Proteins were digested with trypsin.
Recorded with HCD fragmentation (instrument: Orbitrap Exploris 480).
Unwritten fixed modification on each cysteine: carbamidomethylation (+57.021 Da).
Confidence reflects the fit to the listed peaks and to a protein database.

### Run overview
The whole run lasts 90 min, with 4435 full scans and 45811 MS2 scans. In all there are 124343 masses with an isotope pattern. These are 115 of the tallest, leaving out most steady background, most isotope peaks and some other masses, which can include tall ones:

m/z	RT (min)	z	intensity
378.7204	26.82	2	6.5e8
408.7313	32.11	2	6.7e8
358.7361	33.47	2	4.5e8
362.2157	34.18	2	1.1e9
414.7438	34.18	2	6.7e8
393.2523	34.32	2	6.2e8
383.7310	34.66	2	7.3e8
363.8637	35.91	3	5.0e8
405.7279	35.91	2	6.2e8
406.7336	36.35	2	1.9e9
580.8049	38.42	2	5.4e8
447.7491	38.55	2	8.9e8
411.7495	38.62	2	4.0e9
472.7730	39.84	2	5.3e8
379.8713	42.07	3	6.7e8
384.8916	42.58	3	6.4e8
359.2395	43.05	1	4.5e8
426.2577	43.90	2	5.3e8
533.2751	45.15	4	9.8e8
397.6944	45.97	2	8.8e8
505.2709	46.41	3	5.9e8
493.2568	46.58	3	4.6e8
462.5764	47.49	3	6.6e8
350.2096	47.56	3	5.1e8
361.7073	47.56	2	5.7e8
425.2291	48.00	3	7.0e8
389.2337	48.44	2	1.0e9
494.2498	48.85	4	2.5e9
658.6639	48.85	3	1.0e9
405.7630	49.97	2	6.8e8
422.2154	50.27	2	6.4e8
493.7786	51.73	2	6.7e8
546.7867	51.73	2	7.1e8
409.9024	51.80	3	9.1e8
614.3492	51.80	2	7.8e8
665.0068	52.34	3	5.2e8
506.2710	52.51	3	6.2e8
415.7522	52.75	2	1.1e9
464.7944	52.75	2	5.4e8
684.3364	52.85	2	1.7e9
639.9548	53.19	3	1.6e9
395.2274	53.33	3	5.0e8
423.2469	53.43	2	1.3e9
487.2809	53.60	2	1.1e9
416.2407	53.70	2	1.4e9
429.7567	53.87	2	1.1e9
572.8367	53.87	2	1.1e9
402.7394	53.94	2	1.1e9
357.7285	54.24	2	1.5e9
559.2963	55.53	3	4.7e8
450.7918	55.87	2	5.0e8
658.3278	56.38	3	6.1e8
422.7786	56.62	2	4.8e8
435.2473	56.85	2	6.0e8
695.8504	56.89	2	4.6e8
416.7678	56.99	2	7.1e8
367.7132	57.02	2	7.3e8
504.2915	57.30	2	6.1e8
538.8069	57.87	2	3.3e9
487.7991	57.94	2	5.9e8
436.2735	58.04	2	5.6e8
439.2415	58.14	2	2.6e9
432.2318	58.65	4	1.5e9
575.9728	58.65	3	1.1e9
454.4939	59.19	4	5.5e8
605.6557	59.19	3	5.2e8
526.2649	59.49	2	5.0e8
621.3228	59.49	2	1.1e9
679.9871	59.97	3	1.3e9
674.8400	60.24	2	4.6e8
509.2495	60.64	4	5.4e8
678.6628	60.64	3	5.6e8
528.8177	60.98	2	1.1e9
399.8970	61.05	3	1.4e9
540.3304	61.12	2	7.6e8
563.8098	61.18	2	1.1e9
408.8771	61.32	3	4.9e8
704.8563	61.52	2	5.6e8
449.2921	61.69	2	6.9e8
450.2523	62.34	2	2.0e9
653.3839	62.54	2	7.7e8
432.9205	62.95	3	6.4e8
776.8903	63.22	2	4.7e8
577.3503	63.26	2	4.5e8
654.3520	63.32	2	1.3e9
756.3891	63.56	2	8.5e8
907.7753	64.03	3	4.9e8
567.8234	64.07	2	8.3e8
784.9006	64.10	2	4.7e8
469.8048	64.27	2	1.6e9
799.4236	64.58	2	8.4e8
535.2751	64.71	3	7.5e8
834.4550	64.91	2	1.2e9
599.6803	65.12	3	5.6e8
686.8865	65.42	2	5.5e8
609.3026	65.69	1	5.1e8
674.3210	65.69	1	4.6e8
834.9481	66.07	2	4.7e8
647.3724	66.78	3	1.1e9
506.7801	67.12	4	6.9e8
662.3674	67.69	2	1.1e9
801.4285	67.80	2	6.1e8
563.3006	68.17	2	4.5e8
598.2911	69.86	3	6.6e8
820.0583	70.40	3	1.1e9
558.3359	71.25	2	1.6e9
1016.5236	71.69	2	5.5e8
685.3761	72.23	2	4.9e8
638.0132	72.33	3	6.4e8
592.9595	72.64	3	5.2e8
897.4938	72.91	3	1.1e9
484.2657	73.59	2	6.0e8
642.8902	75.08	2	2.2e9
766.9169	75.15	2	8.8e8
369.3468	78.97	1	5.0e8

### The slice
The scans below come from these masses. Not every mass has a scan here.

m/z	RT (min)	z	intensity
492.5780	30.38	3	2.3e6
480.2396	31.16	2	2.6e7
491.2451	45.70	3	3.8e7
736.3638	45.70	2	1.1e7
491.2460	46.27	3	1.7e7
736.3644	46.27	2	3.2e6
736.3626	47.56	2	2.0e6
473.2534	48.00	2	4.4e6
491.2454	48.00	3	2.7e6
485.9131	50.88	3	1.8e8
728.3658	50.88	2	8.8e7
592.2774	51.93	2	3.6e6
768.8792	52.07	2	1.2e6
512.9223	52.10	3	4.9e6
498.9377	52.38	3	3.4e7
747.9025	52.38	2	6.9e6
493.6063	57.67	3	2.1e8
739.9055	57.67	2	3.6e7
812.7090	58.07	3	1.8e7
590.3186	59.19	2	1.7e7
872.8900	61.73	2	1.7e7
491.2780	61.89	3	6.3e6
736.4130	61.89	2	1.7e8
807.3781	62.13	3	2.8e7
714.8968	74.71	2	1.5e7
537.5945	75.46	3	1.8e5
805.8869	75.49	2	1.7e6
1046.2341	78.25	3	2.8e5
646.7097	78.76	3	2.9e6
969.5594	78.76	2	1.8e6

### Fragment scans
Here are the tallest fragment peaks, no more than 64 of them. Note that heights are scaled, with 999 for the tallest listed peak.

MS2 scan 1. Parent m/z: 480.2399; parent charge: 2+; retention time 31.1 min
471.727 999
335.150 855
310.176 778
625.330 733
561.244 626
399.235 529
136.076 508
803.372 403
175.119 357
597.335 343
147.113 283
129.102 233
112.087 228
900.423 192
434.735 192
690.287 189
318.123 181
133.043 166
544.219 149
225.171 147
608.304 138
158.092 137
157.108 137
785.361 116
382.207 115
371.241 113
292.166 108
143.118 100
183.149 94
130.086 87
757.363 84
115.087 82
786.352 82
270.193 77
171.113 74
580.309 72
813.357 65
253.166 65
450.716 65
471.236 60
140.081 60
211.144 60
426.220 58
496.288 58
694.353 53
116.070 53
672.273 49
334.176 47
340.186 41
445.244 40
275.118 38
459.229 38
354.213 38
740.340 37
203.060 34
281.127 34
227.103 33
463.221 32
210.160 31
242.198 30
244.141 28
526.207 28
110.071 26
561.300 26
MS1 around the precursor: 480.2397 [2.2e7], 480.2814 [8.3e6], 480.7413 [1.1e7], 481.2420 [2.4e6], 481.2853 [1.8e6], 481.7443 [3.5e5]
Interpreted peaks:
* 175.119 = y1 +R
* 335.150 = y2 +C
* 561.244 = y4 +PE
* 281.127 = y4^2+
* 690.287 = y5 +E
* 803.372 = y6 +L
* 270.193 = b2 +RL
* 399.235 = b3 +E
* 496.288 = b4 +P
* 625.330 = b5 +E
* 785.361 = b6 +C
* 157.108 = y1-H2O
* 158.092 = y1-NH3
* 318.123 = y2-NH3
* 544.219 = y4-NH3
* 672.273 = y5-H2O
* 786.352 = y6-NH3
* 253.166 = b2-NH3
* 382.207 = b3-NH3
* 608.304 = b5-NH3
* 242.198 = a2
* 371.241 = a3
* 597.335 = a5
* 757.363 = a6
* 471.236 = prec-H2O^2+
* 471.727 = prec-NH3^2+
* 227.103 = internal EP
* 340.186 = internal LEP
* 112.087 = immonium R-NH3
* 133.043 = immonium C(cam)
Best match: RLEPECR
ID confidence: 99%

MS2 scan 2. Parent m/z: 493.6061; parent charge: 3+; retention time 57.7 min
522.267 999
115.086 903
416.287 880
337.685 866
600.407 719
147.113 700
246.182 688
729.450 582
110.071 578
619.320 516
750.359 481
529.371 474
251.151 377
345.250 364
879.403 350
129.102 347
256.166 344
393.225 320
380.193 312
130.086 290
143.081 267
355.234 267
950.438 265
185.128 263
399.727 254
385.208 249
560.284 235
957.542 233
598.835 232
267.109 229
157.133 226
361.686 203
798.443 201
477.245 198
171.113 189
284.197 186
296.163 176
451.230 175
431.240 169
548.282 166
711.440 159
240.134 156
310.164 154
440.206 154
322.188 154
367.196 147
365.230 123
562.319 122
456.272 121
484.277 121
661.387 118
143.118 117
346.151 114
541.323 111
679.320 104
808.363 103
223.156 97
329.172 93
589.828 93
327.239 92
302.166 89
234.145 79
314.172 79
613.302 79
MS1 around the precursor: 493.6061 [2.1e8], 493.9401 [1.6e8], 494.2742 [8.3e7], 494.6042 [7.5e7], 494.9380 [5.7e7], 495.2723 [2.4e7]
Interpreted peaks:
* 147.113 = y1 +K
* 246.182 = y2 +V
* 345.250 = y3 +V
* 416.287 = y4 +A
* 529.371 = y5 +L
* 600.407 = y6 +A
* 729.450 = y7 +E
* 365.230 = y7^2+
* 957.542 = y9 +PM
* 143.081 = b2 +AA
* 256.166 = b3 +L
* 393.225 = b4 +H
* 522.267 = b5 +E
* 619.320 = b6 +P
* 310.164 = b6^2+
* 750.359 = b7 +M
* 879.403 = b8 +E
* 440.206 = b8^2+
* 950.438 = b9 +A
* 129.102 = y1-H2O
* 130.086 = y1-NH3
* 327.239 = y3-H2O
* 711.440 = y7-H2O
* 115.086 = a2
* 143.118 = internal AV-CO
* 157.133 = internal AL-CO
* 171.113 = internal AV
* 185.128 = internal AL
* 223.156 = internal LH-CO
* 251.151 = internal LH
* 267.109 = internal HE
* 284.197 = internal LAV
* 296.163 = internal EAL-H2O
* 314.172 = internal EAL
* 322.188 = internal ALH
* 355.234 = internal ALAV
* 380.193 = internal LHE
* 385.208 = internal EALA
* 451.230 = internal ALHE
* 477.245 = internal LHEP
* 613.302 = internal PMEALA
* 110.071 = immonium H
Best match: AALHEPMEALAVVK
ID confidence: 99%

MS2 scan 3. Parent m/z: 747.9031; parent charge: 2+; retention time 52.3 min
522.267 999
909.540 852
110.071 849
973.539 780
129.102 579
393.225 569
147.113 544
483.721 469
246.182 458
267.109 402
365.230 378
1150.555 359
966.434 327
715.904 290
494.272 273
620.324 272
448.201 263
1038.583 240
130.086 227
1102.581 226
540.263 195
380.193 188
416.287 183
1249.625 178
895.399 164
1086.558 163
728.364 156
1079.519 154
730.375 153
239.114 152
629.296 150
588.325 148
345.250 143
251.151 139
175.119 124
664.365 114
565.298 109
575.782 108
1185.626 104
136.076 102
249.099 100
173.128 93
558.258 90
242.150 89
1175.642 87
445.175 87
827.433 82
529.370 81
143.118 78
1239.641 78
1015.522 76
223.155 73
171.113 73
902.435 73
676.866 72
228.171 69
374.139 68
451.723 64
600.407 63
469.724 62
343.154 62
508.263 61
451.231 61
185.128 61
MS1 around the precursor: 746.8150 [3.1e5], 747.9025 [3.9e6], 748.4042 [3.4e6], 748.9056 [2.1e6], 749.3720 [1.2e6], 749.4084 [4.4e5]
Compared with scan 2, the neutral mass is about 16.00 Da heavier. The peaks in common include scan 2's b5, y1, y2, y3, y4, y5, y6 and y7^2+. Shifted by that mass, divided by the ion's charge: that scan's b8 to 895.399, b8^2+ to 448.201, b9 to 966.434, y9 to 973.539.
Interpreted peaks:
* 147.113 = y1 +K
* 246.182 = y2 +V
* 345.250 = y3 +V
* 416.287 = y4 +A
* 529.370 = y5 +L
* 600.407 = y6 +A
* 365.230 = y7^2+ +E
* 973.539 = y9 +PM[+15.9949]
* 1102.581 = y10 +E
* 1239.641 = y11 +H
* 620.324 = y11^2+
* 676.866 = y12^2+ +L
* 393.225 = b4
* 522.267 = b5 +E
* 895.399 = b8 +PM[+15.9949]E
* 448.201 = b8^2+
* 966.434 = b9 +A
* 483.721 = b9^2+
* 1079.519 = b10 +L
* 540.263 = b10^2+
* 1150.555 = b11 +A
* 575.782 = b11^2+
* 1249.625 = b12 +V
* 129.102 = y1-H2O
* 130.086 = y1-NH3
* 909.540 = y9-CH4SO
* 1038.583 = y10-CH4SO
* 1175.642 = y11-CH4SO
* 588.325 = y11-CH4SO^2+
* 902.435 = b9-CH4SO
* 1015.522 = b10-CH4SO
* 1086.558 = b11-CH4SO
* 1185.626 = b12-CH4SO
* 228.171 = a3
* 494.272 = a5
* 715.904 = prec-CH4SO^2+
* 143.118 = internal AV-CO
* 171.113 = internal AV
* 185.128 = internal AL
* 223.155 = internal LH-CO
* 239.114 = internal HE-CO
* 249.099 = internal HE-H2O
* 251.151 = internal LH
* 267.109 = internal HE
* 374.139 = internal EPM[+15.9949]
* 380.193 = internal LHE
* 445.175 = internal PM[+15.9949]EA
* 451.231 = internal ALHE
* 558.258 = internal PM[+15.9949]EAL
* 629.296 = internal PM[+15.9949]EALA
* 110.071 = immonium H
Best match: AALHEPM[+15.9949]EALAVVK
ID confidence: 99%

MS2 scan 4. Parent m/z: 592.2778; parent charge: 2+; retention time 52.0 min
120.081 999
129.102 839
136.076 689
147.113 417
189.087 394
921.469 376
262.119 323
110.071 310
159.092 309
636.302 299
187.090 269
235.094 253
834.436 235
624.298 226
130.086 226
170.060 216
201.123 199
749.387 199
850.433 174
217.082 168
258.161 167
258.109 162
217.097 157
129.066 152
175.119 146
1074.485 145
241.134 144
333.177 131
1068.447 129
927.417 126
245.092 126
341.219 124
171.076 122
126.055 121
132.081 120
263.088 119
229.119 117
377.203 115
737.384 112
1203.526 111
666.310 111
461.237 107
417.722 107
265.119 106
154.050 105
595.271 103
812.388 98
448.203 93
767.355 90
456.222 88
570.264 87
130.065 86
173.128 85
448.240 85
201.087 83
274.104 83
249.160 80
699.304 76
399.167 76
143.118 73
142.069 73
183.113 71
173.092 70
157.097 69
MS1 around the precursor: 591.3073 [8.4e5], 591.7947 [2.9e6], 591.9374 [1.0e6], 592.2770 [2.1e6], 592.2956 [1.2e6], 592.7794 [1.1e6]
Interpreted peaks:
* 147.113 = y1 +K
* 461.237 = y4 +DQA
* 624.298 = y5 +Y
* 737.384 = y6 +L
* 834.436 = y7 +P
* 417.722 = y7^2+
* 921.469 = y8 +S
* 263.088 = b2 +MM
* 129.102 = y1-H2O
* 130.086 = y1-NH3
* 201.123 = y2-NH3
* 235.094 = a2
* 136.076 = immonium Y
Best match: MMSPLYDQAK
ID confidence: 99%
Probable co-eluting peptide: SEGAEVEFDLENHGDK/3 at m/z 592.60, with b2 217.082, b3 274.104, y4 456.222, y5 570.264, y6 699.304, y7 812.388, y8 927.417, y9 1074.485, y10 1203.526

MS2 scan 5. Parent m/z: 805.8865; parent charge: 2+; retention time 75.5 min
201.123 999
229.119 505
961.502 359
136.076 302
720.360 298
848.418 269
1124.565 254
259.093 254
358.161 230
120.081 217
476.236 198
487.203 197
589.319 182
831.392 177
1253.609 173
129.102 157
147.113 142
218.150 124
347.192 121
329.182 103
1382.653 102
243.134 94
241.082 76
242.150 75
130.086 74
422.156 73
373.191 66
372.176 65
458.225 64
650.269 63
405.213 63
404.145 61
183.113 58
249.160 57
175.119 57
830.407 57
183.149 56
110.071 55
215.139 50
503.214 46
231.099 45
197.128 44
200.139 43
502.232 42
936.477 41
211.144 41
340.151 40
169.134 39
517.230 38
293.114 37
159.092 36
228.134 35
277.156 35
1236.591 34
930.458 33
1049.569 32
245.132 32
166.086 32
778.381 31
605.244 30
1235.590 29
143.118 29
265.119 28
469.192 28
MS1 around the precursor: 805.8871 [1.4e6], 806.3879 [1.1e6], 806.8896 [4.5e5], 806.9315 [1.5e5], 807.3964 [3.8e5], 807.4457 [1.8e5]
Interpreted peaks:
* 147.113 = y1 +K
* 218.150 = y2 +A
* 347.192 = y3 +E
* 476.236 = y4 +E
* 589.319 = y5 +L
* 720.360 = y6 +M
* 848.418 = y7 +Q
* 961.502 = y8 +L
* 1124.565 = y9 +Y
* 1253.609 = y10 +E
* 1382.653 = y11 +E
* 229.119 = b2 +DL
* 358.161 = b3 +E
* 487.203 = b4 +E
* 650.269 = b5 +Y
* 129.102 = y1-H2O
* 130.086 = y1-NH3
* 200.139 = y2-H2O
* 329.182 = y3-H2O
* 458.225 = y4-H2O
* 830.407 = y7-H2O
* 831.392 = y7-NH3
* 1235.590 = y10-H2O
* 1236.591 = y10-NH3
* 340.151 = b3-H2O
* 469.192 = b4-H2O
* 201.123 = a2
* 215.139 = internal LE-CO
* 231.099 = internal EE-CO
* 241.082 = internal EE-H2O
* 242.150 = internal LQ
* 243.134 = internal LE
* 245.132 = internal ML
* 249.160 = internal YL-CO
* 259.093 = internal EE
* 265.119 = internal EY-CO
* 277.156 = internal YL
* 293.114 = internal EY
* 372.176 = internal LEE
* 373.191 = internal LQM
* 404.145 = internal EEY-H2O
* 405.213 = internal YLQ
* 422.156 = internal EEY
* 502.232 = internal QMLE
* 503.214 = internal MLEE
* 136.076 = immonium Y
Best match: DLEEYLQMLEEAK
ID confidence: 99%

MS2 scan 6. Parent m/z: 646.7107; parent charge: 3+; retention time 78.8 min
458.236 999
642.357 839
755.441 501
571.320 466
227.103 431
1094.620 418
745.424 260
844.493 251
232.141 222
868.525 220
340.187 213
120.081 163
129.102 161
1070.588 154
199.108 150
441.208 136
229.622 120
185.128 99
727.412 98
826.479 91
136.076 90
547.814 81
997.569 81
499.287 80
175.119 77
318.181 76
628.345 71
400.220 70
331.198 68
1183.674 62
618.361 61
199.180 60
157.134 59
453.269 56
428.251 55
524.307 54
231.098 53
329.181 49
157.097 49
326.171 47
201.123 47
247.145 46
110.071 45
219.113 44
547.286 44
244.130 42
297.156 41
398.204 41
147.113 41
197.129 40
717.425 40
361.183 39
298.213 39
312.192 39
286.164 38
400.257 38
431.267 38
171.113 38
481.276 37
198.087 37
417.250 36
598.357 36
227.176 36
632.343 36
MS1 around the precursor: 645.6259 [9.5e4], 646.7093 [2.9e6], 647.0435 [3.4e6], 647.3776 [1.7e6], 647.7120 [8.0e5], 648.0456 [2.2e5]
Interpreted peaks:
* 175.119 = y1 +R
* 232.141 = y2 +G
* 361.183 = y3 +E
* 458.236 = y4 +P
* 229.622 = y4^2+
* 571.320 = y5 +L
* 286.164 = y5^2+
* 642.357 = y6 +A
* 755.441 = y7 +L
* 868.525 = y8 +I
* 997.569 = y9 +E
* 1094.620 = y10 +P
* 547.814 = y10^2+
* 157.097 = b2 +VG
* 244.130 = b3 +S
* 428.251 = b5 +AL
* 499.287 = b6 +A
* 745.424 = b8 +FV
* 844.493 = b9 +V
* 1070.588 = b11 +PE
* 1183.674 = b12 +I
* 441.208 = y4-NH3
* 297.156 = b4-H2O
* 481.276 = b6-H2O
* 628.345 = b7-H2O
* 727.412 = b8-H2O
* 826.479 = b9-H2O
* 129.102 = a2
* 400.257 = a5
* 717.425 = a8
* 157.134 = internal AL-CO
* 185.128 = internal AL
* 197.129 = internal VP
* 199.108 = internal PE-CO
* 199.180 = internal IL-CO
* 219.113 = internal AF
* 227.103 = internal PE
* 227.176 = internal IL
* 247.145 = internal FV
* 298.213 = internal ILA
* 318.181 = internal AFV
* 326.171 = internal VPE
* 329.181 = internal GSAL
* 340.187 = internal PEI
* 417.250 = internal AFVV
* 431.267 = internal LAFV
* 453.269 = internal PEIL
* 524.307 = internal PEILA
* 120.081 = immonium F
Best match: VGSALAFVVPEILALPEGR
ID confidence: 90%

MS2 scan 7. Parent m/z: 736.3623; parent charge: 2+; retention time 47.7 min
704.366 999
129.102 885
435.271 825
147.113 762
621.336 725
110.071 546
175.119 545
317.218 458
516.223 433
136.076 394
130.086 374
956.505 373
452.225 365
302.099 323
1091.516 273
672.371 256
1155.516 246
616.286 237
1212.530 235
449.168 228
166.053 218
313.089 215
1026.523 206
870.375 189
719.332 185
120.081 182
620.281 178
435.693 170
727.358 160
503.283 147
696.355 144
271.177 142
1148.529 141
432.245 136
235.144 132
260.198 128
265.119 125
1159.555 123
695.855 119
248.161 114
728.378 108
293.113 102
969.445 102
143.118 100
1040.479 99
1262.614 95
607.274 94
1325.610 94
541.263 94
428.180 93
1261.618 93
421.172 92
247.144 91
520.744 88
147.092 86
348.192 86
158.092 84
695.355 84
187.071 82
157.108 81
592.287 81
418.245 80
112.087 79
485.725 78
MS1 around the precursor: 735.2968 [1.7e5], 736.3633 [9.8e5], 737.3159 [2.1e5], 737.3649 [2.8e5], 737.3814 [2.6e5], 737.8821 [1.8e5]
Interpreted peaks:
* 147.113 = y1 +K
* 260.198 = y2 +L
* 317.218 = y3 +G
* 432.245 = y4 +D
* 503.283 = y5 +A
* 956.505 = y9
* 516.223 = b4
* 870.375 = b7 +PQE
* 435.693 = b7^2+
* 969.445 = b8 +V
* 1040.479 = b9 +A
* 520.744 = b9^2+
* 1155.516 = b10 +D
* 1212.530 = b11 +G
* 1325.610 = b12 +L
* 129.102 = y1-H2O
* 130.086 = y1-NH3
* 452.225 = b4-CH4SO
* 1091.516 = b10-CH4SO
* 1148.529 = b11-CH4SO
* 1261.618 = b12-CH4SO
* 704.366 = prec-CH4SO^2+
* 727.358 = prec-H2O^2+
* 112.087 = immonium R-NH3
* 1262.614 = b12-CH4SO isotope
Best match: RPM[+15.9949]DPQEVADGLK
ID confidence: 99%

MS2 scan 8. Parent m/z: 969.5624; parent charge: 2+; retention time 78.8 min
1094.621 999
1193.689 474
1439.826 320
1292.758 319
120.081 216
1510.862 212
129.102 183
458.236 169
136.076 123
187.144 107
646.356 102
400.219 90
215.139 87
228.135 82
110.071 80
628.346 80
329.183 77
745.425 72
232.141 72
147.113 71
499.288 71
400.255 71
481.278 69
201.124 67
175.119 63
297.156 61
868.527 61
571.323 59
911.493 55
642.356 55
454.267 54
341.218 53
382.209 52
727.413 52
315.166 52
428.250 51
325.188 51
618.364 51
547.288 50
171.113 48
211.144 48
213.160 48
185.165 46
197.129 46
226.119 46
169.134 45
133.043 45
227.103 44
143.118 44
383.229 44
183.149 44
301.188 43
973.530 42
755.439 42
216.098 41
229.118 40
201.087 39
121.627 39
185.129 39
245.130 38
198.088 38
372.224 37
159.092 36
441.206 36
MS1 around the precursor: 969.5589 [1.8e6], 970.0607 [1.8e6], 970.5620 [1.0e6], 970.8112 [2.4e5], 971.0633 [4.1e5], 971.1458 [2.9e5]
Same neutral mass as scan 6, in a different charge state and at about the same time. Recurring here: scan 6's y1, y2, y4, y5, y6, y7, y8 and y10.
Interpreted peaks:
* 175.119 = y1 +R
* 232.141 = y2 +G
* 458.236 = y4 +PE
* 571.323 = y5 +L
* 642.356 = y6 +A
* 755.439 = y7 +L
* 868.527 = y8 +I
* 1094.621 = y10 +PE
* 1193.689 = y11 +V
* 1292.758 = y12 +V
* 1439.826 = y13 +F
* 1510.862 = y14 +A
* 315.166 = b4
* 428.250 = b5 +L
* 499.288 = b6 +A
* 646.356 = b7 +F
* 745.425 = b8 +V
* 441.206 = y4-NH3
* 226.119 = b3-H2O
* 297.156 = b4-H2O
* 481.278 = b6-H2O
* 628.346 = b7-H2O
* 727.413 = b8-H2O
* 129.102 = a2
* 400.255 = a5
* 618.364 = a7
* 169.134 = internal VP-CO
* 183.149 = internal LP-CO
* 185.129 = internal AL
* 197.129 = internal VP
* 198.088 = internal GSA-H2O
* 211.144 = internal LP
* 216.098 = internal GSA
* 227.103 = internal PE
* 329.183 = internal GSAL
* 120.081 = immonium F
Best match: VGSALAFVVPEILALPEGR
ID confidence: 90%

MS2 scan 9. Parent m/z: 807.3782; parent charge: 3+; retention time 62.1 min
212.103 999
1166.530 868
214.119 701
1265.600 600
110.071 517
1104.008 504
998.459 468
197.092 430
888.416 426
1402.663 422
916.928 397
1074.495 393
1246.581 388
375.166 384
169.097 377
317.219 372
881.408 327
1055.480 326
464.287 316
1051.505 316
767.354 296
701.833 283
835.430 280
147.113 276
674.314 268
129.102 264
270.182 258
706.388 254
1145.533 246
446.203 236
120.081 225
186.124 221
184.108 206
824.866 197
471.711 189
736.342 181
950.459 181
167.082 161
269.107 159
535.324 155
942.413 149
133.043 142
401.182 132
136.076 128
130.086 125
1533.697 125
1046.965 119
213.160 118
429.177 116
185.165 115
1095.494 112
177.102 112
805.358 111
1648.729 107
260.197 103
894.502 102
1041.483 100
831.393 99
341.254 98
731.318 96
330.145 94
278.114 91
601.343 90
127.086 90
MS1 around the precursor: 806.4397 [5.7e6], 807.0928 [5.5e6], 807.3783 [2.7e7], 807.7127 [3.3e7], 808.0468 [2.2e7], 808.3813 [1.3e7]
Interpreted peaks:
* 147.113 = y1 +K
* 260.197 = y2 +L
* 317.219 = y3 +G
* 464.287 = y4 +F
* 535.324 = y5 +A
* 706.388 = y7 +GN
* 835.430 = y8 +E
* 950.459 = y9 +D
* 1051.505 = y10 +T
* 1166.530 = y11 +D
* 1265.600 = y12 +V
* 1402.663 = y13 +H
* 701.833 = y13^2+
* 1533.697 = y14 +M
* 767.354 = y14^2+
* 1648.729 = y15 +D
* 824.866 = y15^2+
* 881.408 = y16^2+ +L
* 916.928 = y17^2+ +A
* 998.459 = y18^2+ +Y
* 1055.480 = y19^2+ +N
* 1104.008 = y20^2+ +P
* 736.342 = y20^3+
* 214.119 = b2 +VN
* 129.102 = y1-H2O
* 130.086 = y1-NH3
* 1046.965 = y19-NH3^2+
* 1095.494 = y20-NH3^2+
* 197.092 = b2-NH3
* 186.124 = a2
* 184.108 = internal NP-CO
* 212.103 = internal NP
* 269.107 = internal MH
* 278.114 = internal NY
* 375.166 = internal PNY
* 446.203 = internal PNYA
* 674.314 = internal PNYALD
* 110.071 = immonium H
* 120.081 = immonium F
* 136.076 = immonium Y
Best match: VNPNYALDMHVDTDEGNAFGLK
ID confidence: 99%

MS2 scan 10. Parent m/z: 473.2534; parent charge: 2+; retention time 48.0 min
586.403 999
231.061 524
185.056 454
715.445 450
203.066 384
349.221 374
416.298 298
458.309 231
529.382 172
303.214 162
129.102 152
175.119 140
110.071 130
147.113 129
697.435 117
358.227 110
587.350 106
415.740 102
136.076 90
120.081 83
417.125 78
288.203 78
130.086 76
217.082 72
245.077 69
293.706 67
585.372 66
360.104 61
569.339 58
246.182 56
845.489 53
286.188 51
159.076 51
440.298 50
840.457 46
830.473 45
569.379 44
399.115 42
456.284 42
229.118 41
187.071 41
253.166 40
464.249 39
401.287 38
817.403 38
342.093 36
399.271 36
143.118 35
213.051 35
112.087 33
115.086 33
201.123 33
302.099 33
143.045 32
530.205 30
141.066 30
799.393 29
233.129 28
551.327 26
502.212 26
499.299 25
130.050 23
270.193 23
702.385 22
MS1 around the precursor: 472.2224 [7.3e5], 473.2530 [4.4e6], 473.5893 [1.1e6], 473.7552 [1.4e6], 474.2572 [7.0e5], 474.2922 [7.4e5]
Interpreted peaks:
* 147.113 = y1 +K
* 303.214 = y2 +R
* 416.298 = y3 +I
* 529.382 = y4 +L
* 586.403 = y5 +G
* 293.706 = y5^2+
* 715.445 = y6 +E
* 358.227 = y6^2+
* 830.473 = y7 +D
* 415.740 = y7^2+
* 231.061 = b2 +DD
* 360.104 = b3 +E
* 417.125 = b4 +G
* 530.205 = b5 +L
* 799.393 = b7 +IR
* 129.102 = y1-H2O
* 130.086 = y1-NH3
* 286.188 = y2-NH3
* 399.271 = y3-NH3
* 569.379 = y5-NH3
* 697.435 = y6-H2O
* 349.221 = y6-H2O^2+
* 213.051 = b2-H2O
* 342.093 = b3-H2O
* 399.115 = b4-H2O
* 203.066 = a2
* 502.212 = a5
* 464.249 = prec-H2O^2+
* 159.076 = internal EG-CO
* 187.071 = internal EG
* 217.082 = internal DE-CO
* 245.077 = internal DE
* 270.193 = internal IR
* 302.099 = internal DEG
* 440.298 = internal GLIR
* 112.087 = immonium R-NH3
Best match: DDEGLIRK
ID confidence: 99%

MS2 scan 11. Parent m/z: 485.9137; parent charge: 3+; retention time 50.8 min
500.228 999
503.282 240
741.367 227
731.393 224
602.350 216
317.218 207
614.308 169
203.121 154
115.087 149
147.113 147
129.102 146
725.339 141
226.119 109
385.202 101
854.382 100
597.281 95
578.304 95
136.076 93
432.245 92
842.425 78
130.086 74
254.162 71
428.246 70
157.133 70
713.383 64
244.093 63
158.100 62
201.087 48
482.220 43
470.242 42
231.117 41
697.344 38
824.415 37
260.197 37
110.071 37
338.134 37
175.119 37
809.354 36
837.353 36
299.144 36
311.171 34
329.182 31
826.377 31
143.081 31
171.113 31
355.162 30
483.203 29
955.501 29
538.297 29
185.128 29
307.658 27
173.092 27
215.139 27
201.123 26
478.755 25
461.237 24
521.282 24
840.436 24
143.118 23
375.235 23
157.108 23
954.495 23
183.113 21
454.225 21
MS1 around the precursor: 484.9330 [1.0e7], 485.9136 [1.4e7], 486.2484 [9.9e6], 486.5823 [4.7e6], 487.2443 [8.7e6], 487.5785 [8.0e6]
Compared with scan 7, the neutral mass is about 15.99 Da lighter. Shared peaks include scan 7's y1, y2, y3, y4 and y5. Moved by the same mass: that scan's b4 to 500.228, b7 to 854.382.
Interpreted peaks:
* 147.113 = y1 +K
* 260.197 = y2 +L
* 317.218 = y3 +G
* 432.245 = y4 +D
* 503.282 = y5 +A
* 602.350 = y6 +V
* 731.393 = y7 +E
* 478.755 = y9^2+ +PQ
* 254.162 = b2 +RP
* 385.202 = b3 +M
* 500.228 = b4 +D
* 597.281 = b5 +P
* 299.144 = b5^2+
* 725.339 = b6 +Q
* 854.382 = b7 +E
* 129.102 = y1-H2O
* 130.086 = y1-NH3
* 713.383 = y7-H2O
* 842.425 = y8-NH3
* 470.242 = y9-NH3^2+
* 482.220 = b4-H2O
* 483.203 = b4-NH3
* 837.353 = b7-NH3
* 697.344 = a6
* 143.118 = internal VA-CO
* 171.113 = internal VA
* 226.119 = internal PQ
* 244.093 = internal ADG
* 355.162 = internal PQE
Best match: RPMDPQEVADGLK
ID confidence: 99%

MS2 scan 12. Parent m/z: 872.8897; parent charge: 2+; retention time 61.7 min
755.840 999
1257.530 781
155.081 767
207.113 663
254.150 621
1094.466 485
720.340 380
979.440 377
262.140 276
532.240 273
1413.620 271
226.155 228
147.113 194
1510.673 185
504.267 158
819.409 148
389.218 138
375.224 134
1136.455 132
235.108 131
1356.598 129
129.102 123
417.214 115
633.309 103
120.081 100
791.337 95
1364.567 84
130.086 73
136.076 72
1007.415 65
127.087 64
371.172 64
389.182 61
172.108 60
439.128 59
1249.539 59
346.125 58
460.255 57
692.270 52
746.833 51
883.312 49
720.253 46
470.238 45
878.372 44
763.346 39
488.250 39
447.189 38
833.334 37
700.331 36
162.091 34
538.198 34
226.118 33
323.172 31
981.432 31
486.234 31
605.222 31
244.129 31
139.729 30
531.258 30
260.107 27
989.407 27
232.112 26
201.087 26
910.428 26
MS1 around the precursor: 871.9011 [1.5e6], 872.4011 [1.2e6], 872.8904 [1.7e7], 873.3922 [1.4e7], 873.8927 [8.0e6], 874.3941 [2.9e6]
Interpreted peaks:
* 147.113 = y1 +K
* 262.140 = y2 +D
* 375.224 = y3 +I
* 504.267 = y4 +E
* 633.309 = y5 +E
* 720.340 = y6 +S
* 819.409 = y7 +V
* 979.440 = y8 +C
* 1094.466 = y9 +D
* 1257.530 = y10 +Y
* 1356.598 = y11 +V
* 1413.620 = y12 +G
* 1510.673 = y13 +P
* 755.840 = y13^2+
* 235.108 = b2 +SF
* 389.182 = b4 +PG
* 488.250 = b5 +V
* 129.102 = y1-H2O
* 130.086 = y1-NH3
* 244.129 = y2-H2O
* 746.833 = y13-H2O^2+
* 371.172 = b4-H2O
* 470.238 = b5-H2O
* 207.113 = a2
* 460.255 = a5
* 127.087 = internal PG-CO
* 155.081 = internal PG
* 232.112 = internal CV-CO
* 254.150 = internal PGV
* 260.107 = internal CV
* 346.125 = internal SEE
* 417.214 = internal PGVY
* 439.128 = internal YDC
* 532.240 = internal PGVYD
* 538.198 = internal VYDC
* 692.270 = internal PGVYDC
* 120.081 = immonium F
* 136.076 = immonium Y
Best match: SFPGVYDCVSEEIDK
ID confidence: 99%

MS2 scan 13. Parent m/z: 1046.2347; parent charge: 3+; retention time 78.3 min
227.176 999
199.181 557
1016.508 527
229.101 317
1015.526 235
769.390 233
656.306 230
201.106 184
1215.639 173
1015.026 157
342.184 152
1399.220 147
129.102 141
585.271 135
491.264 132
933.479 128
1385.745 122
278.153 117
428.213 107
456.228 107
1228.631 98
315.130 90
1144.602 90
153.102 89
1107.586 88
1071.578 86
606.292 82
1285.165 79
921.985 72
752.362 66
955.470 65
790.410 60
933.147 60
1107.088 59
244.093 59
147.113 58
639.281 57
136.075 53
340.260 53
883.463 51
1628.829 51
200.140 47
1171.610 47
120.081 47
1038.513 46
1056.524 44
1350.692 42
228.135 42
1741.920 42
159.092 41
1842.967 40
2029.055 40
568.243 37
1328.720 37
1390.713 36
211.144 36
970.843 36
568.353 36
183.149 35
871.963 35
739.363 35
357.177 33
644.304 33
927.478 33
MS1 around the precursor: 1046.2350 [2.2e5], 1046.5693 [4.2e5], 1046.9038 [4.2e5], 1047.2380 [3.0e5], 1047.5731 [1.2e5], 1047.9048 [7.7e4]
Interpreted peaks:
* 147.113 = y1 +K
* 278.153 = y2 +M
* 491.264 = y4 +NV
* 606.292 = y5 +D
* 790.410 = y7 +AI
* 1016.508 = y9 +PE
* 1144.602 = y10 +K
* 1215.639 = y11 +A
* 1328.720 = y12 +I
* 1385.745 = y13 +G
* 1628.829 = y15 +NE
* 1741.920 = y16 +L
* 1842.967 = y17 +T
* 921.985 = y17^2+
* 2029.055 = y18 +W
* 1015.026 = y18^2+
* 1071.578 = y19^2+ +I
* 1107.088 = y20^2+ +A
* 1171.610 = y21^2+ +E
* 1228.631 = y22^2+ +N
* 1285.165 = y23^2+ +I
* 1350.692 = y24^2+ +M
* 1399.220 = y25^2+ +P
* 933.147 = y25^3+
* 970.843 = y26^3+ +I
* 227.176 = b2 +IL
* 340.260 = b3 +I
* 568.353 = b5 +PM
* 129.102 = y1-H2O
* 1390.713 = y25-NH3^2+
* 199.181 = a2
* 183.149 = internal IP-CO
* 200.140 = internal AK
* 201.106 = internal PM-CO
* 211.144 = internal IP
* 228.135 = internal IN
* 229.101 = internal PM
* 244.093 = internal NE
* 315.130 = internal NEA
* 342.184 = internal IPM
* 357.177 = internal INE
* 428.213 = internal INEA
* 456.228 = internal PMIN
* 585.271 = internal PMINE
* 656.306 = internal PMINEA
* 159.092 = immonium W
* 933.479 = y25^3+ isotope
* 1015.526 = y18^2+ isotope
* 1107.586 = y20^2+ isotope
Best match: ILIPMINEAIWTLNEGIAKPEAIDNVMK
ID confidence: 99%

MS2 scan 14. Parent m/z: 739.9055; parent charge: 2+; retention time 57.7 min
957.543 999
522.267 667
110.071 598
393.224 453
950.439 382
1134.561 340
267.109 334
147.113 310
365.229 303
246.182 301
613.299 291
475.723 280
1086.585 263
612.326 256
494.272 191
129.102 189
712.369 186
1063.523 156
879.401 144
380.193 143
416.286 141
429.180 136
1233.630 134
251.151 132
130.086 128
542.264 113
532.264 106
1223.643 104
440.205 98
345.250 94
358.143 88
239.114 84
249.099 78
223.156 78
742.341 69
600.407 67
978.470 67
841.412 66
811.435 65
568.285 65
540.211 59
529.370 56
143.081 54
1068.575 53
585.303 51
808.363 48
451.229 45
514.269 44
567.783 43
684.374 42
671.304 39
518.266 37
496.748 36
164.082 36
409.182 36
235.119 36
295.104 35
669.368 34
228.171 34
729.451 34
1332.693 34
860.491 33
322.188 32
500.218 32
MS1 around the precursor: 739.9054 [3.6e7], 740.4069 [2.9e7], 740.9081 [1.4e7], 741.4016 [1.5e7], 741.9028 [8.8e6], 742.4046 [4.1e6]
Same neutral mass as scan 2, in a different charge state and at about the same time. Recurring here: scan 2's y2, y3, y4, y5, y6, y7, y7^2+ and y9.
Interpreted peaks:
* 147.113 = y1 +K
* 246.182 = y2 +V
* 345.250 = y3 +V
* 416.286 = y4 +A
* 529.370 = y5 +L
* 600.407 = y6 +A
* 729.451 = y7 +E
* 365.229 = y7^2+
* 860.491 = y8 +M
* 957.543 = y9 +P
* 1086.585 = y10 +E
* 1223.643 = y11 +H
* 612.326 = y11^2+
* 143.081 = b2 +AA
* 393.224 = b4 +LH
* 522.267 = b5 +E
* 879.401 = b8 +PME
* 440.205 = b8^2+
* 950.439 = b9 +A
* 475.723 = b9^2+
* 1063.523 = b10 +L
* 532.264 = b10^2+
* 1134.561 = b11 +A
* 567.783 = b11^2+
* 1233.630 = b12 +V
* 1332.693 = b13 +V
* 129.102 = y1-H2O
* 130.086 = y1-NH3
* 1068.575 = y10-H2O
* 228.171 = a3
* 494.272 = a5
* 223.156 = internal LH-CO
* 239.114 = internal HE-CO
* 249.099 = internal HE-H2O
* 251.151 = internal LH
* 267.109 = internal HE
* 322.188 = internal ALH
* 358.143 = internal EPM
* 380.193 = internal LHE
* 429.180 = internal PMEA
* 451.229 = internal ALHE
* 542.264 = internal PMEAL
* 613.299 = internal PMEALA
* 110.071 = immonium H
Best match: AALHEPMEALAVVK
ID confidence: 99%

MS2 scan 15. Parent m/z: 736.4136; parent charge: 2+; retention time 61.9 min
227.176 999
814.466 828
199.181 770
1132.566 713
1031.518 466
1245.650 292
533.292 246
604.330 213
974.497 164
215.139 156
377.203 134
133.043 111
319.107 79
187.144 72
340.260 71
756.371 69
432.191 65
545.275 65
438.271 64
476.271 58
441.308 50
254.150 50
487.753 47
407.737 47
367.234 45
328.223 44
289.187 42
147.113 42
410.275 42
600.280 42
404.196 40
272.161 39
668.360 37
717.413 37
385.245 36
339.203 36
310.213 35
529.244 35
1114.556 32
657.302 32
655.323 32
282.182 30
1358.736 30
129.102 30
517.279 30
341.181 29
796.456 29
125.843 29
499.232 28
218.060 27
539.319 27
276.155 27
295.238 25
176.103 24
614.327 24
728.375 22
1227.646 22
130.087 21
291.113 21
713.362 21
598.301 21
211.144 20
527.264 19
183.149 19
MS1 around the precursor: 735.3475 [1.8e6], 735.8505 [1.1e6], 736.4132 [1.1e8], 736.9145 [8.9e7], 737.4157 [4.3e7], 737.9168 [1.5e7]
Interpreted peaks:
* 147.113 = y1 +K
* 276.155 = y2 +E
* 377.203 = y3 +T
* 476.271 = y4 +V
* 533.292 = y5 +G
* 604.330 = y6 +A
* 717.413 = y7 +L
* 814.466 = y8 +P
* 407.737 = y8^2+
* 974.497 = y9 +C
* 487.753 = y9^2+
* 1031.518 = y10 +G
* 1132.566 = y11 +T
* 1245.650 = y12 +I
* 1358.736 = y13 +L
* 227.176 = b2 +IL
* 340.260 = b3 +I
* 441.308 = b4 +T
* 129.102 = y1-H2O
* 130.087 = y1-NH3
* 796.456 = y8-H2O
* 1114.556 = y11-H2O
* 1227.646 = y12-H2O
* 614.327 = y12-H2O^2+
* 199.181 = a2
* 183.149 = internal PL-CO
* 187.144 = internal IT-CO
* 211.144 = internal PL
* 215.139 = internal IT
* 218.060 = internal GC
* 254.150 = internal ITG-H2O
* 272.161 = internal ITG
* 282.182 = internal PLA
* 310.213 = internal LIT-H2O
* 319.107 = internal TGC
* 328.223 = internal LIT
* 339.203 = internal PLAG
* 385.245 = internal LITG
* 432.191 = internal ITGC
* 438.271 = internal PLAGV
* 539.319 = internal PLAGVT
* 133.043 = immonium C(cam)
Best match: ILITGCPLAGVTEK
ID confidence: 99%

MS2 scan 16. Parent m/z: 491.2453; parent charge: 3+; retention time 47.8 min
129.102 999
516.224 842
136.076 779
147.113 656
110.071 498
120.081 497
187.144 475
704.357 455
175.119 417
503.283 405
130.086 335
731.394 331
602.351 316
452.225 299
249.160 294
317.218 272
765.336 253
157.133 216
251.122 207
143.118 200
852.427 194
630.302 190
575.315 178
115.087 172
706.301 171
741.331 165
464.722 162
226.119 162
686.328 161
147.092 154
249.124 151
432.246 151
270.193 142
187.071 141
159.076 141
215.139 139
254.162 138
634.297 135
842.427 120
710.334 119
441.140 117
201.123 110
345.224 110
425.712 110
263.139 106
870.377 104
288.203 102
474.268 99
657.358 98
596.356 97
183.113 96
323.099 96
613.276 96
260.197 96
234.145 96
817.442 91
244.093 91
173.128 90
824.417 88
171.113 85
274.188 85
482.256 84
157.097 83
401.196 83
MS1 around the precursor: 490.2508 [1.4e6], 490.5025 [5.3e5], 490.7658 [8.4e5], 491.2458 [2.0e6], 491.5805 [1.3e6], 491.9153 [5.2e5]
The same neutral mass as scan 7, in a different charge state and at about the same time. Recurring here: that scan's b4, b7, y1, y2, y3, y4 and y5.
Interpreted peaks:
* 147.113 = y1 +K
* 260.197 = y2 +L
* 317.218 = y3 +G
* 432.246 = y4 +D
* 503.283 = y5 +A
* 602.351 = y6 +V
* 731.394 = y7 +E
* 254.162 = b2 +RP
* 401.196 = b3 +M[+15.9949]
* 516.224 = b4 +D
* 613.276 = b5 +P
* 741.331 = b6 +Q
* 870.377 = b7 +E
* 129.102 = y1-H2O
* 130.086 = y1-NH3
* 842.427 = y8-NH3
* 452.225 = b4-CH4SO
* 244.093 = internal ADG
Best match: RPM[+15.9949]DPQEVADGLK
ID confidence: 99%

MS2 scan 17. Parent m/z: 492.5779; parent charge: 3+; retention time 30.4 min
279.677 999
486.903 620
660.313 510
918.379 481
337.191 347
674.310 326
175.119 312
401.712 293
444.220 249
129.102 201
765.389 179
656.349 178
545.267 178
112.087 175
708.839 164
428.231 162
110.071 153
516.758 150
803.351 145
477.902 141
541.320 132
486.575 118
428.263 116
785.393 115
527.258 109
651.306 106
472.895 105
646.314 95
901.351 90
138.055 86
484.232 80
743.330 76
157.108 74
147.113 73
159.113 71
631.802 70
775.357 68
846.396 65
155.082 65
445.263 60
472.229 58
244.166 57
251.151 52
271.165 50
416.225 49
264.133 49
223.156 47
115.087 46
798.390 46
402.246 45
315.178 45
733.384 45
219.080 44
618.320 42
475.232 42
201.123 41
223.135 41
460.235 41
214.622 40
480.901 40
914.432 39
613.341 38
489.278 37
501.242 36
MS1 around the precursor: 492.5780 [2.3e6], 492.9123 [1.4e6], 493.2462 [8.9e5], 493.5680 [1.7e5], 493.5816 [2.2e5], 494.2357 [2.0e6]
Interpreted peaks:
* 175.119 = y1 +R
* 445.263 = y3 +NR
* 223.135 = y3^2+
* 279.677 = y4^2+ +I
* 337.191 = y5^2+ +D
* 401.712 = y6^2+ +E
* 516.758 = y8^2+ +TE
* 631.802 = y10^2+ +TE
* 660.313 = y11^2+ +G
* 315.178 = b3 +RGT
* 444.220 = b4 +E
* 545.267 = b5 +T
* 674.310 = b6 +E
* 803.351 = b7 +E
* 918.379 = b8 +D
* 651.306 = b11^2+ +INR
* 157.108 = y1-H2O
* 214.622 = y3-NH3^2+
* 541.320 = y4-NH3
* 271.165 = y4-NH3^2+
* 656.349 = y5-NH3
* 785.393 = y6-NH3
* 914.432 = y7-NH3
* 527.258 = b5-H2O
* 264.133 = b5-H2O^2+
* 901.351 = b8-NH3
* 416.225 = a4
* 646.314 = a6
* 775.357 = a7
* 486.575 = prec-H2O^3+
* 486.903 = prec-NH3^3+
* 112.087 = immonium R-NH3
Best match: RGTETEEDINRR
ID confidence: 99%

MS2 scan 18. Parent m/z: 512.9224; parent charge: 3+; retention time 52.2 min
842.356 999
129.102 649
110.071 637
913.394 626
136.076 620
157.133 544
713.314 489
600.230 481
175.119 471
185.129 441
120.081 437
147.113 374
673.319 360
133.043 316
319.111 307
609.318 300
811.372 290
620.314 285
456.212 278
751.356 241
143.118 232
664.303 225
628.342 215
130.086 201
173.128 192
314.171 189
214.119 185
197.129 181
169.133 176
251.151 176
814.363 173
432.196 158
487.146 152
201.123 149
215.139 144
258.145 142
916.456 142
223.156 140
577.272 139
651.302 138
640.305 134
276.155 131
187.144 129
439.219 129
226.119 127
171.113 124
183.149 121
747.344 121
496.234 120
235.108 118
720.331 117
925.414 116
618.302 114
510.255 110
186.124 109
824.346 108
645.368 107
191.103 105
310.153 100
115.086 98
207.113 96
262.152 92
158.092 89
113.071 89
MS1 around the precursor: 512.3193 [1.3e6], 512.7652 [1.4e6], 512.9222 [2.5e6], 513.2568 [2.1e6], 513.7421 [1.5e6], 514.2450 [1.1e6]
Interpreted peaks:
* 147.113 = y1 +K
* 276.155 = y2 +E
* 439.219 = y3 +Y
* 510.255 = y4 +A
* 673.319 = y5 +Y
* 310.153 = b3 +ATH
* 620.314 = b6 +PVN
* 751.356 = b7 +M
* 129.102 = y1-H2O
* 130.086 = y1-NH3
* 258.145 = y2-H2O
* 110.071 = immonium H
* 136.076 = immonium Y
Best match: ATHPVNMIYAYEK
ID confidence: 99%

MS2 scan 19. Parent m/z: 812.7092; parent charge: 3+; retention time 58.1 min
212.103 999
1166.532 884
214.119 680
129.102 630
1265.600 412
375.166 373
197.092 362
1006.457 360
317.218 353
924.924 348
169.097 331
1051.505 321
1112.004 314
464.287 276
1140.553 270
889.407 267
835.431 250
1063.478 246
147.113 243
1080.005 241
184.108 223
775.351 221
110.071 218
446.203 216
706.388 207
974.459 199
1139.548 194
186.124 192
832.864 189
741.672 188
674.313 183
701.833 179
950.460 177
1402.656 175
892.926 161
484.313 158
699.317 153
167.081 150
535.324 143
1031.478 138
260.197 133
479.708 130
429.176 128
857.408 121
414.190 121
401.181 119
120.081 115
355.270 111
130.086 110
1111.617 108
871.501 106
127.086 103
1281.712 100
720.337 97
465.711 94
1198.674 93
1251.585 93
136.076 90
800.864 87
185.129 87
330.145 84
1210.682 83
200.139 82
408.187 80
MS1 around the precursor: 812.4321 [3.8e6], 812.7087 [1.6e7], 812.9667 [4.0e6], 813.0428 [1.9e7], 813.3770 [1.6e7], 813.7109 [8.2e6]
Relative to scan 9, the neutral mass is about 15.99 Da heavier. Recurring here: that scan's y7, y8, y9, y10, y11, y12, y13 and y13^2+. Moved by the same mass, divided by the ion's charge: scan 9's y14^2+ to 775.351, y15^2+ to 832.864, y16^2+ to 889.407, y17^2+ to 924.924, y18^2+ to 1006.457.
Interpreted peaks:
* 147.113 = y1 +K
* 260.197 = y2 +L
* 317.218 = y3 +G
* 464.287 = y4 +F
* 535.324 = y5 +A
* 706.388 = y7 +GN
* 835.431 = y8 +E
* 950.460 = y9 +D
* 1051.505 = y10 +T
* 1166.532 = y11 +D
* 1265.600 = y12 +V
* 1402.656 = y13 +H
* 701.833 = y13^2+
* 775.351 = y14^2+ +M[+15.9949]
* 832.864 = y15^2+ +D
* 889.407 = y16^2+ +L
* 924.924 = y17^2+ +A
* 1006.457 = y18^2+ +Y
* 1063.478 = y19^2+ +N
* 1112.004 = y20^2+ +P
* 741.672 = y20^3+
* 214.119 = b2 +VN
* 129.102 = y1-H2O
* 130.086 = y1-NH3
* 800.864 = y15-CH4SO^2+
* 857.408 = y16-CH4SO^2+
* 892.926 = y17-CH4SO^2+
* 974.459 = y18-CH4SO^2+
* 1031.478 = y19-CH4SO^2+
* 1080.005 = y20-CH4SO^2+
* 197.092 = b2-NH3
* 408.187 = b4-NH3
* 186.124 = a2
* 184.108 = internal NP-CO
* 185.129 = internal AL
* 212.103 = internal NP
* 375.166 = internal PNY
* 446.203 = internal PNYA
* 674.313 = internal PNYALD
* 110.071 = immonium H
* 120.081 = immonium F
* 136.076 = immonium Y
Best match: VNPNYALDM[+15.9949]HVDTDEGNAFGLK
ID confidence: 99%

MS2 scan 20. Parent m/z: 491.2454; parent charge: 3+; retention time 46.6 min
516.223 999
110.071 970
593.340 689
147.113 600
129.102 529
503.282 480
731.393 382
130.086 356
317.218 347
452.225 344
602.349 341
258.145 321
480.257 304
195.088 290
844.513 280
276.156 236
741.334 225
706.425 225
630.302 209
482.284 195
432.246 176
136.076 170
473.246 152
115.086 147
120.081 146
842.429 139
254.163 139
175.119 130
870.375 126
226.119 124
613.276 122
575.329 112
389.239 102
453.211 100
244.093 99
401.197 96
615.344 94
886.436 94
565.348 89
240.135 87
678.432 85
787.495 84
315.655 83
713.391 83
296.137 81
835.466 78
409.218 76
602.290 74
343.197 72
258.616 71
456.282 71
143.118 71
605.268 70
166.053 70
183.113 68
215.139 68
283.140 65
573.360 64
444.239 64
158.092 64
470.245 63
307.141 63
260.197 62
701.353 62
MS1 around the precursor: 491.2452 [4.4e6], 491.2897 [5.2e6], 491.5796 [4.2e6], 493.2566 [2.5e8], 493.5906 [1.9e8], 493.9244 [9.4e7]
The same precursor as scan 16. The peaks in common include scan 16's b7, y1, y2, y3, y4, y5, y6 and y7.
Interpreted peaks:
* 147.113 = y1 +K
* 260.197 = y2 +L
* 317.218 = y3 +G
* 432.246 = y4 +D
* 503.282 = y5 +A
* 602.349 = y6 +V
* 731.393 = y7 +E
* 254.163 = b2 +RP
* 401.197 = b3 +M[+15.9949]
* 516.223 = b4 +D
* 258.616 = b4^2+
* 613.276 = b5 +P
* 307.141 = b5^2+
* 741.334 = b6 +Q
* 870.375 = b7 +E
* 129.102 = y1-H2O
* 130.086 = y1-NH3
* 842.429 = y8-NH3
* 470.245 = y9-NH3^2+
* 452.225 = b4-CH4SO
* 244.093 = internal ADG
Best match: RPM[+15.9949]DPQEVADGLK
ID confidence: 99%
Probable co-eluting peptide: HGTIALIEK/2 at m/z 491.29, with b2 195.088, y2 276.156, b3 296.137, y3 389.239, b4 409.218, b5 480.257, y5 573.360, b6 593.340, b7 706.425, y7 787.495, b8 835.466, y8 844.513

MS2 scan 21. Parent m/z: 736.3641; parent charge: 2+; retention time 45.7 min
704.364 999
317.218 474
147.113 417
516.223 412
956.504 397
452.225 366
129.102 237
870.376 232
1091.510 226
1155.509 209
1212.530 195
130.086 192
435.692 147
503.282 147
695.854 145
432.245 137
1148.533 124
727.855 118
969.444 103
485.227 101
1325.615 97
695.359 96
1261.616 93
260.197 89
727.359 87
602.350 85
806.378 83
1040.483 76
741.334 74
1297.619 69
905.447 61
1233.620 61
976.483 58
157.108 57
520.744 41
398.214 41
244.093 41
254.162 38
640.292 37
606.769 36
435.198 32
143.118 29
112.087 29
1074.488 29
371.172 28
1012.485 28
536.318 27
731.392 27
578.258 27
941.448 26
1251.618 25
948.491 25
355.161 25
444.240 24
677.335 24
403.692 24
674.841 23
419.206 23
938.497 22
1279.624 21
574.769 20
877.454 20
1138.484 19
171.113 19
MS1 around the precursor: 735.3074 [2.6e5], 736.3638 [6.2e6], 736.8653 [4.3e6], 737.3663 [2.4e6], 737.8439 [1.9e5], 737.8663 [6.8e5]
Same neutral mass as scan 16, in a different charge state, but 2 min earlier. Recurring here: scan 16's b7, y1, y2, y3, y4, y5, y6 and y7.
Interpreted peaks:
* 147.113 = y1 +K
* 260.197 = y2 +L
* 317.218 = y3 +G
* 432.245 = y4 +D
* 503.282 = y5 +A
* 602.350 = y6 +V
* 731.392 = y7 +E
* 956.504 = y9 +PQ
* 254.162 = b2 +RP
* 516.223 = b4 +M[+15.9949]D
* 741.334 = b6 +PQ
* 371.172 = b6^2+
* 870.376 = b7 +E
* 435.692 = b7^2+
* 969.444 = b8 +V
* 485.227 = b8^2+
* 1040.483 = b9 +A
* 520.744 = b9^2+
* 1155.509 = b10 +D
* 578.258 = b10^2+
* 1212.530 = b11 +G
* 606.769 = b11^2+
* 1325.615 = b12 +L
* 129.102 = y1-H2O
* 130.086 = y1-NH3
* 938.497 = y9-H2O
* 1251.618 = y12-CH4SO
* 1297.619 = y12-H2O
* 452.225 = b4-CH4SO
* 677.335 = b6-CH4SO
* 806.378 = b7-CH4SO
* 905.447 = b8-CH4SO
* 976.483 = b9-CH4SO
* 1091.510 = b10-CH4SO
* 1138.484 = b10-NH3
* 1148.533 = b11-CH4SO
* 1261.616 = b12-CH4SO
* 941.448 = a8
* 1012.485 = a9
* 704.364 = prec-CH4SO^2+
* 727.359 = prec-H2O^2+
* 727.855 = prec-NH3^2+
* 143.118 = internal VA-CO
* 171.113 = internal VA
* 244.093 = internal ADG
* 355.161 = internal PQE
* 640.292 = internal PQEVAD
* 112.087 = immonium R-NH3
Best match: RPM[+15.9949]DPQEVADGLK
ID confidence: 99%

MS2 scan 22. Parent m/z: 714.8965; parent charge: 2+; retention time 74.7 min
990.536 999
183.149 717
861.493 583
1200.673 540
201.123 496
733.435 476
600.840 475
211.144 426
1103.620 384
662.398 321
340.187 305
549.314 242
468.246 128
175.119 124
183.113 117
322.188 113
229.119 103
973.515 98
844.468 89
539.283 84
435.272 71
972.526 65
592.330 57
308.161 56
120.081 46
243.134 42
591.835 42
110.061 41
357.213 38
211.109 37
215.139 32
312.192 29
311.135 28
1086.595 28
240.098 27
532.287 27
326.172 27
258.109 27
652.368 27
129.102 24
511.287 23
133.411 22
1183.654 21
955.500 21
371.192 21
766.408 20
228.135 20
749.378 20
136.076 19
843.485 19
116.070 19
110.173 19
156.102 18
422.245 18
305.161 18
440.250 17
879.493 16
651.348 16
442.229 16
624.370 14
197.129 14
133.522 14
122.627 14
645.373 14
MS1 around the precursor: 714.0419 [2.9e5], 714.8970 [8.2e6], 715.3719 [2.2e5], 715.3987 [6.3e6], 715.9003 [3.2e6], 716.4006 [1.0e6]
Interpreted peaks:
* 175.119 = y1 +R
* 322.188 = y2 +F
* 435.272 = y3 +L
* 549.314 = y4 +N
* 662.398 = y5 +L
* 733.435 = y6 +A
* 861.493 = y7 +Q
* 990.536 = y8 +E
* 1103.620 = y9 +L
* 1200.673 = y10 +P
* 600.840 = y10^2+
* 229.119 = b2 +EV
* 326.172 = b3 +P
* 305.161 = y2-NH3
* 532.287 = y4-NH3
* 645.373 = y5-NH3
* 844.468 = y7-NH3
* 972.526 = y8-H2O
* 973.515 = y8-NH3
* 1086.595 = y9-NH3
* 1183.654 = y10-NH3
* 591.835 = y10-H2O^2+
* 592.330 = y10-NH3^2+
* 211.109 = b2-H2O
* 308.161 = b3-H2O
* 749.378 = b7-H2O
* 201.123 = a2
* 183.149 = internal PL-CO
* 197.129 = internal VP
* 211.144 = internal PL
* 215.139 = internal LE-CO
* 228.135 = internal LN
* 240.098 = internal EQ-H2O
* 243.134 = internal LE
* 258.109 = internal EQ
* 340.187 = internal PLE
* 371.192 = internal LEQ
* 442.229 = internal LEQA
* 468.246 = internal PLEQ
* 539.283 = internal PLEQA
* 652.368 = internal PLEQAL
* 120.081 = immonium F
Best match: EVPLEQALNLFR
ID confidence: 99%

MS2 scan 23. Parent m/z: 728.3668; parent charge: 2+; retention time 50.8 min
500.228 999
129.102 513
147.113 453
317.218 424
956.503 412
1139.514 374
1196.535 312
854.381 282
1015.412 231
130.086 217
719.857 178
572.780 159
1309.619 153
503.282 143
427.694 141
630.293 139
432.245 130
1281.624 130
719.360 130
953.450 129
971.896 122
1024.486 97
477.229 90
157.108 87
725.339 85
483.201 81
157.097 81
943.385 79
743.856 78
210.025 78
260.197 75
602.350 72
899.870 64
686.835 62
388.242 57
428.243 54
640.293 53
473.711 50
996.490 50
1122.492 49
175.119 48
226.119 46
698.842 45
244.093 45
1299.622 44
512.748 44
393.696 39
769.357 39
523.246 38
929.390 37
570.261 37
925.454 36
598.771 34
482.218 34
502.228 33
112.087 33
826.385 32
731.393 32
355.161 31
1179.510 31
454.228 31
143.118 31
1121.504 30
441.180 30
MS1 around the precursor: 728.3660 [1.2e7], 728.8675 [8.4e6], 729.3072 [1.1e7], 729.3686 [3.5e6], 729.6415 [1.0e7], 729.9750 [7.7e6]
Same neutral mass as scan 11, at another charge and at about the same time. Shared peaks include scan 11's b7, y1, y2, y3, y4, y5, y6 and y7.
Interpreted peaks:
* 147.113 = y1 +K
* 260.197 = y2 +L
* 317.218 = y3 +G
* 432.245 = y4 +D
* 503.282 = y5 +A
* 602.350 = y6 +V
* 731.393 = y7 +E
* 956.503 = y9 +PQ
* 1299.622 = y12 +PMD
* 500.228 = b4
* 725.339 = b6 +PQ
* 854.381 = b7 +E
* 427.694 = b7^2+
* 953.450 = b8 +V
* 477.229 = b8^2+
* 1024.486 = b9 +A
* 512.748 = b9^2+
* 1139.514 = b10 +D
* 570.261 = b10^2+
* 1196.535 = b11 +G
* 598.771 = b11^2+
* 1309.619 = b12 +L
* 129.102 = y1-H2O
* 130.086 = y1-NH3
* 1281.624 = y12-H2O
* 482.218 = b4-H2O
* 483.201 = b4-NH3
* 1121.504 = b10-H2O
* 1122.492 = b10-NH3
* 1179.510 = b11-NH3
* 826.385 = a7
* 925.454 = a8
* 996.490 = a9
* 719.360 = prec-H2O^2+
* 719.857 = prec-NH3^2+
* 226.119 = internal PQ
* 244.093 = internal ADG
* 355.161 = internal PQE
* 441.180 = internal PMDP
* 454.228 = internal PQEV
* 640.293 = internal PQEVAD
* 112.087 = immonium R-NH3
Best match: RPMDPQEVADGLK
ID confidence: 99%

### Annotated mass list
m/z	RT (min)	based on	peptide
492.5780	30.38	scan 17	RGTETEEDINRR
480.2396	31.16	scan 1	RLEPECR
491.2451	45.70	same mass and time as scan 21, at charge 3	RPM[+15.9949]DPQEVADGLK
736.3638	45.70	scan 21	RPM[+15.9949]DPQEVADGLK
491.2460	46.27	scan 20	RPM[+15.9949]DPQEVADGLK
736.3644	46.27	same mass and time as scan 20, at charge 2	RPM[+15.9949]DPQEVADGLK
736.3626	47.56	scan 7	RPM[+15.9949]DPQEVADGLK
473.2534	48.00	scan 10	DDEGLIRK
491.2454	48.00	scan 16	RPM[+15.9949]DPQEVADGLK
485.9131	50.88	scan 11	RPMDPQEVADGLK
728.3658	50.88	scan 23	RPMDPQEVADGLK
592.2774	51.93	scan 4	MMSPLYDQAK
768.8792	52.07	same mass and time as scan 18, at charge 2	ATHPVNMIYAYEK
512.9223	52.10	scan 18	ATHPVNMIYAYEK
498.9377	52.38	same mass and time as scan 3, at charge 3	AALHEPM[+15.9949]EALAVVK
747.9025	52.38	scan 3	AALHEPM[+15.9949]EALAVVK
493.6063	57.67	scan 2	AALHEPMEALAVVK
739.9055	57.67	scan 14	AALHEPMEALAVVK
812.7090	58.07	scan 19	VNPNYALDM[+15.9949]HVDTDEGNAFGLK
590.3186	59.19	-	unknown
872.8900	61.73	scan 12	SFPGVYDCVSEEIDK
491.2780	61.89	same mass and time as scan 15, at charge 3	ILITGCPLAGVTEK
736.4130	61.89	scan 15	ILITGCPLAGVTEK
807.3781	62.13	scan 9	VNPNYALDMHVDTDEGNAFGLK
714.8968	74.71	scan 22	EVPLEQALNLFR
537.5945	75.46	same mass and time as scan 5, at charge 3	DLEEYLQMLEEAK
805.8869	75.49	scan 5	DLEEYLQMLEEAK
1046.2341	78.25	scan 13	ILIPMINEAIWTLNEGIAKPEAIDNVMK
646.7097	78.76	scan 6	VGSALAFVVPEILALPEGR
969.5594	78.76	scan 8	VGSALAFVVPEILALPEGR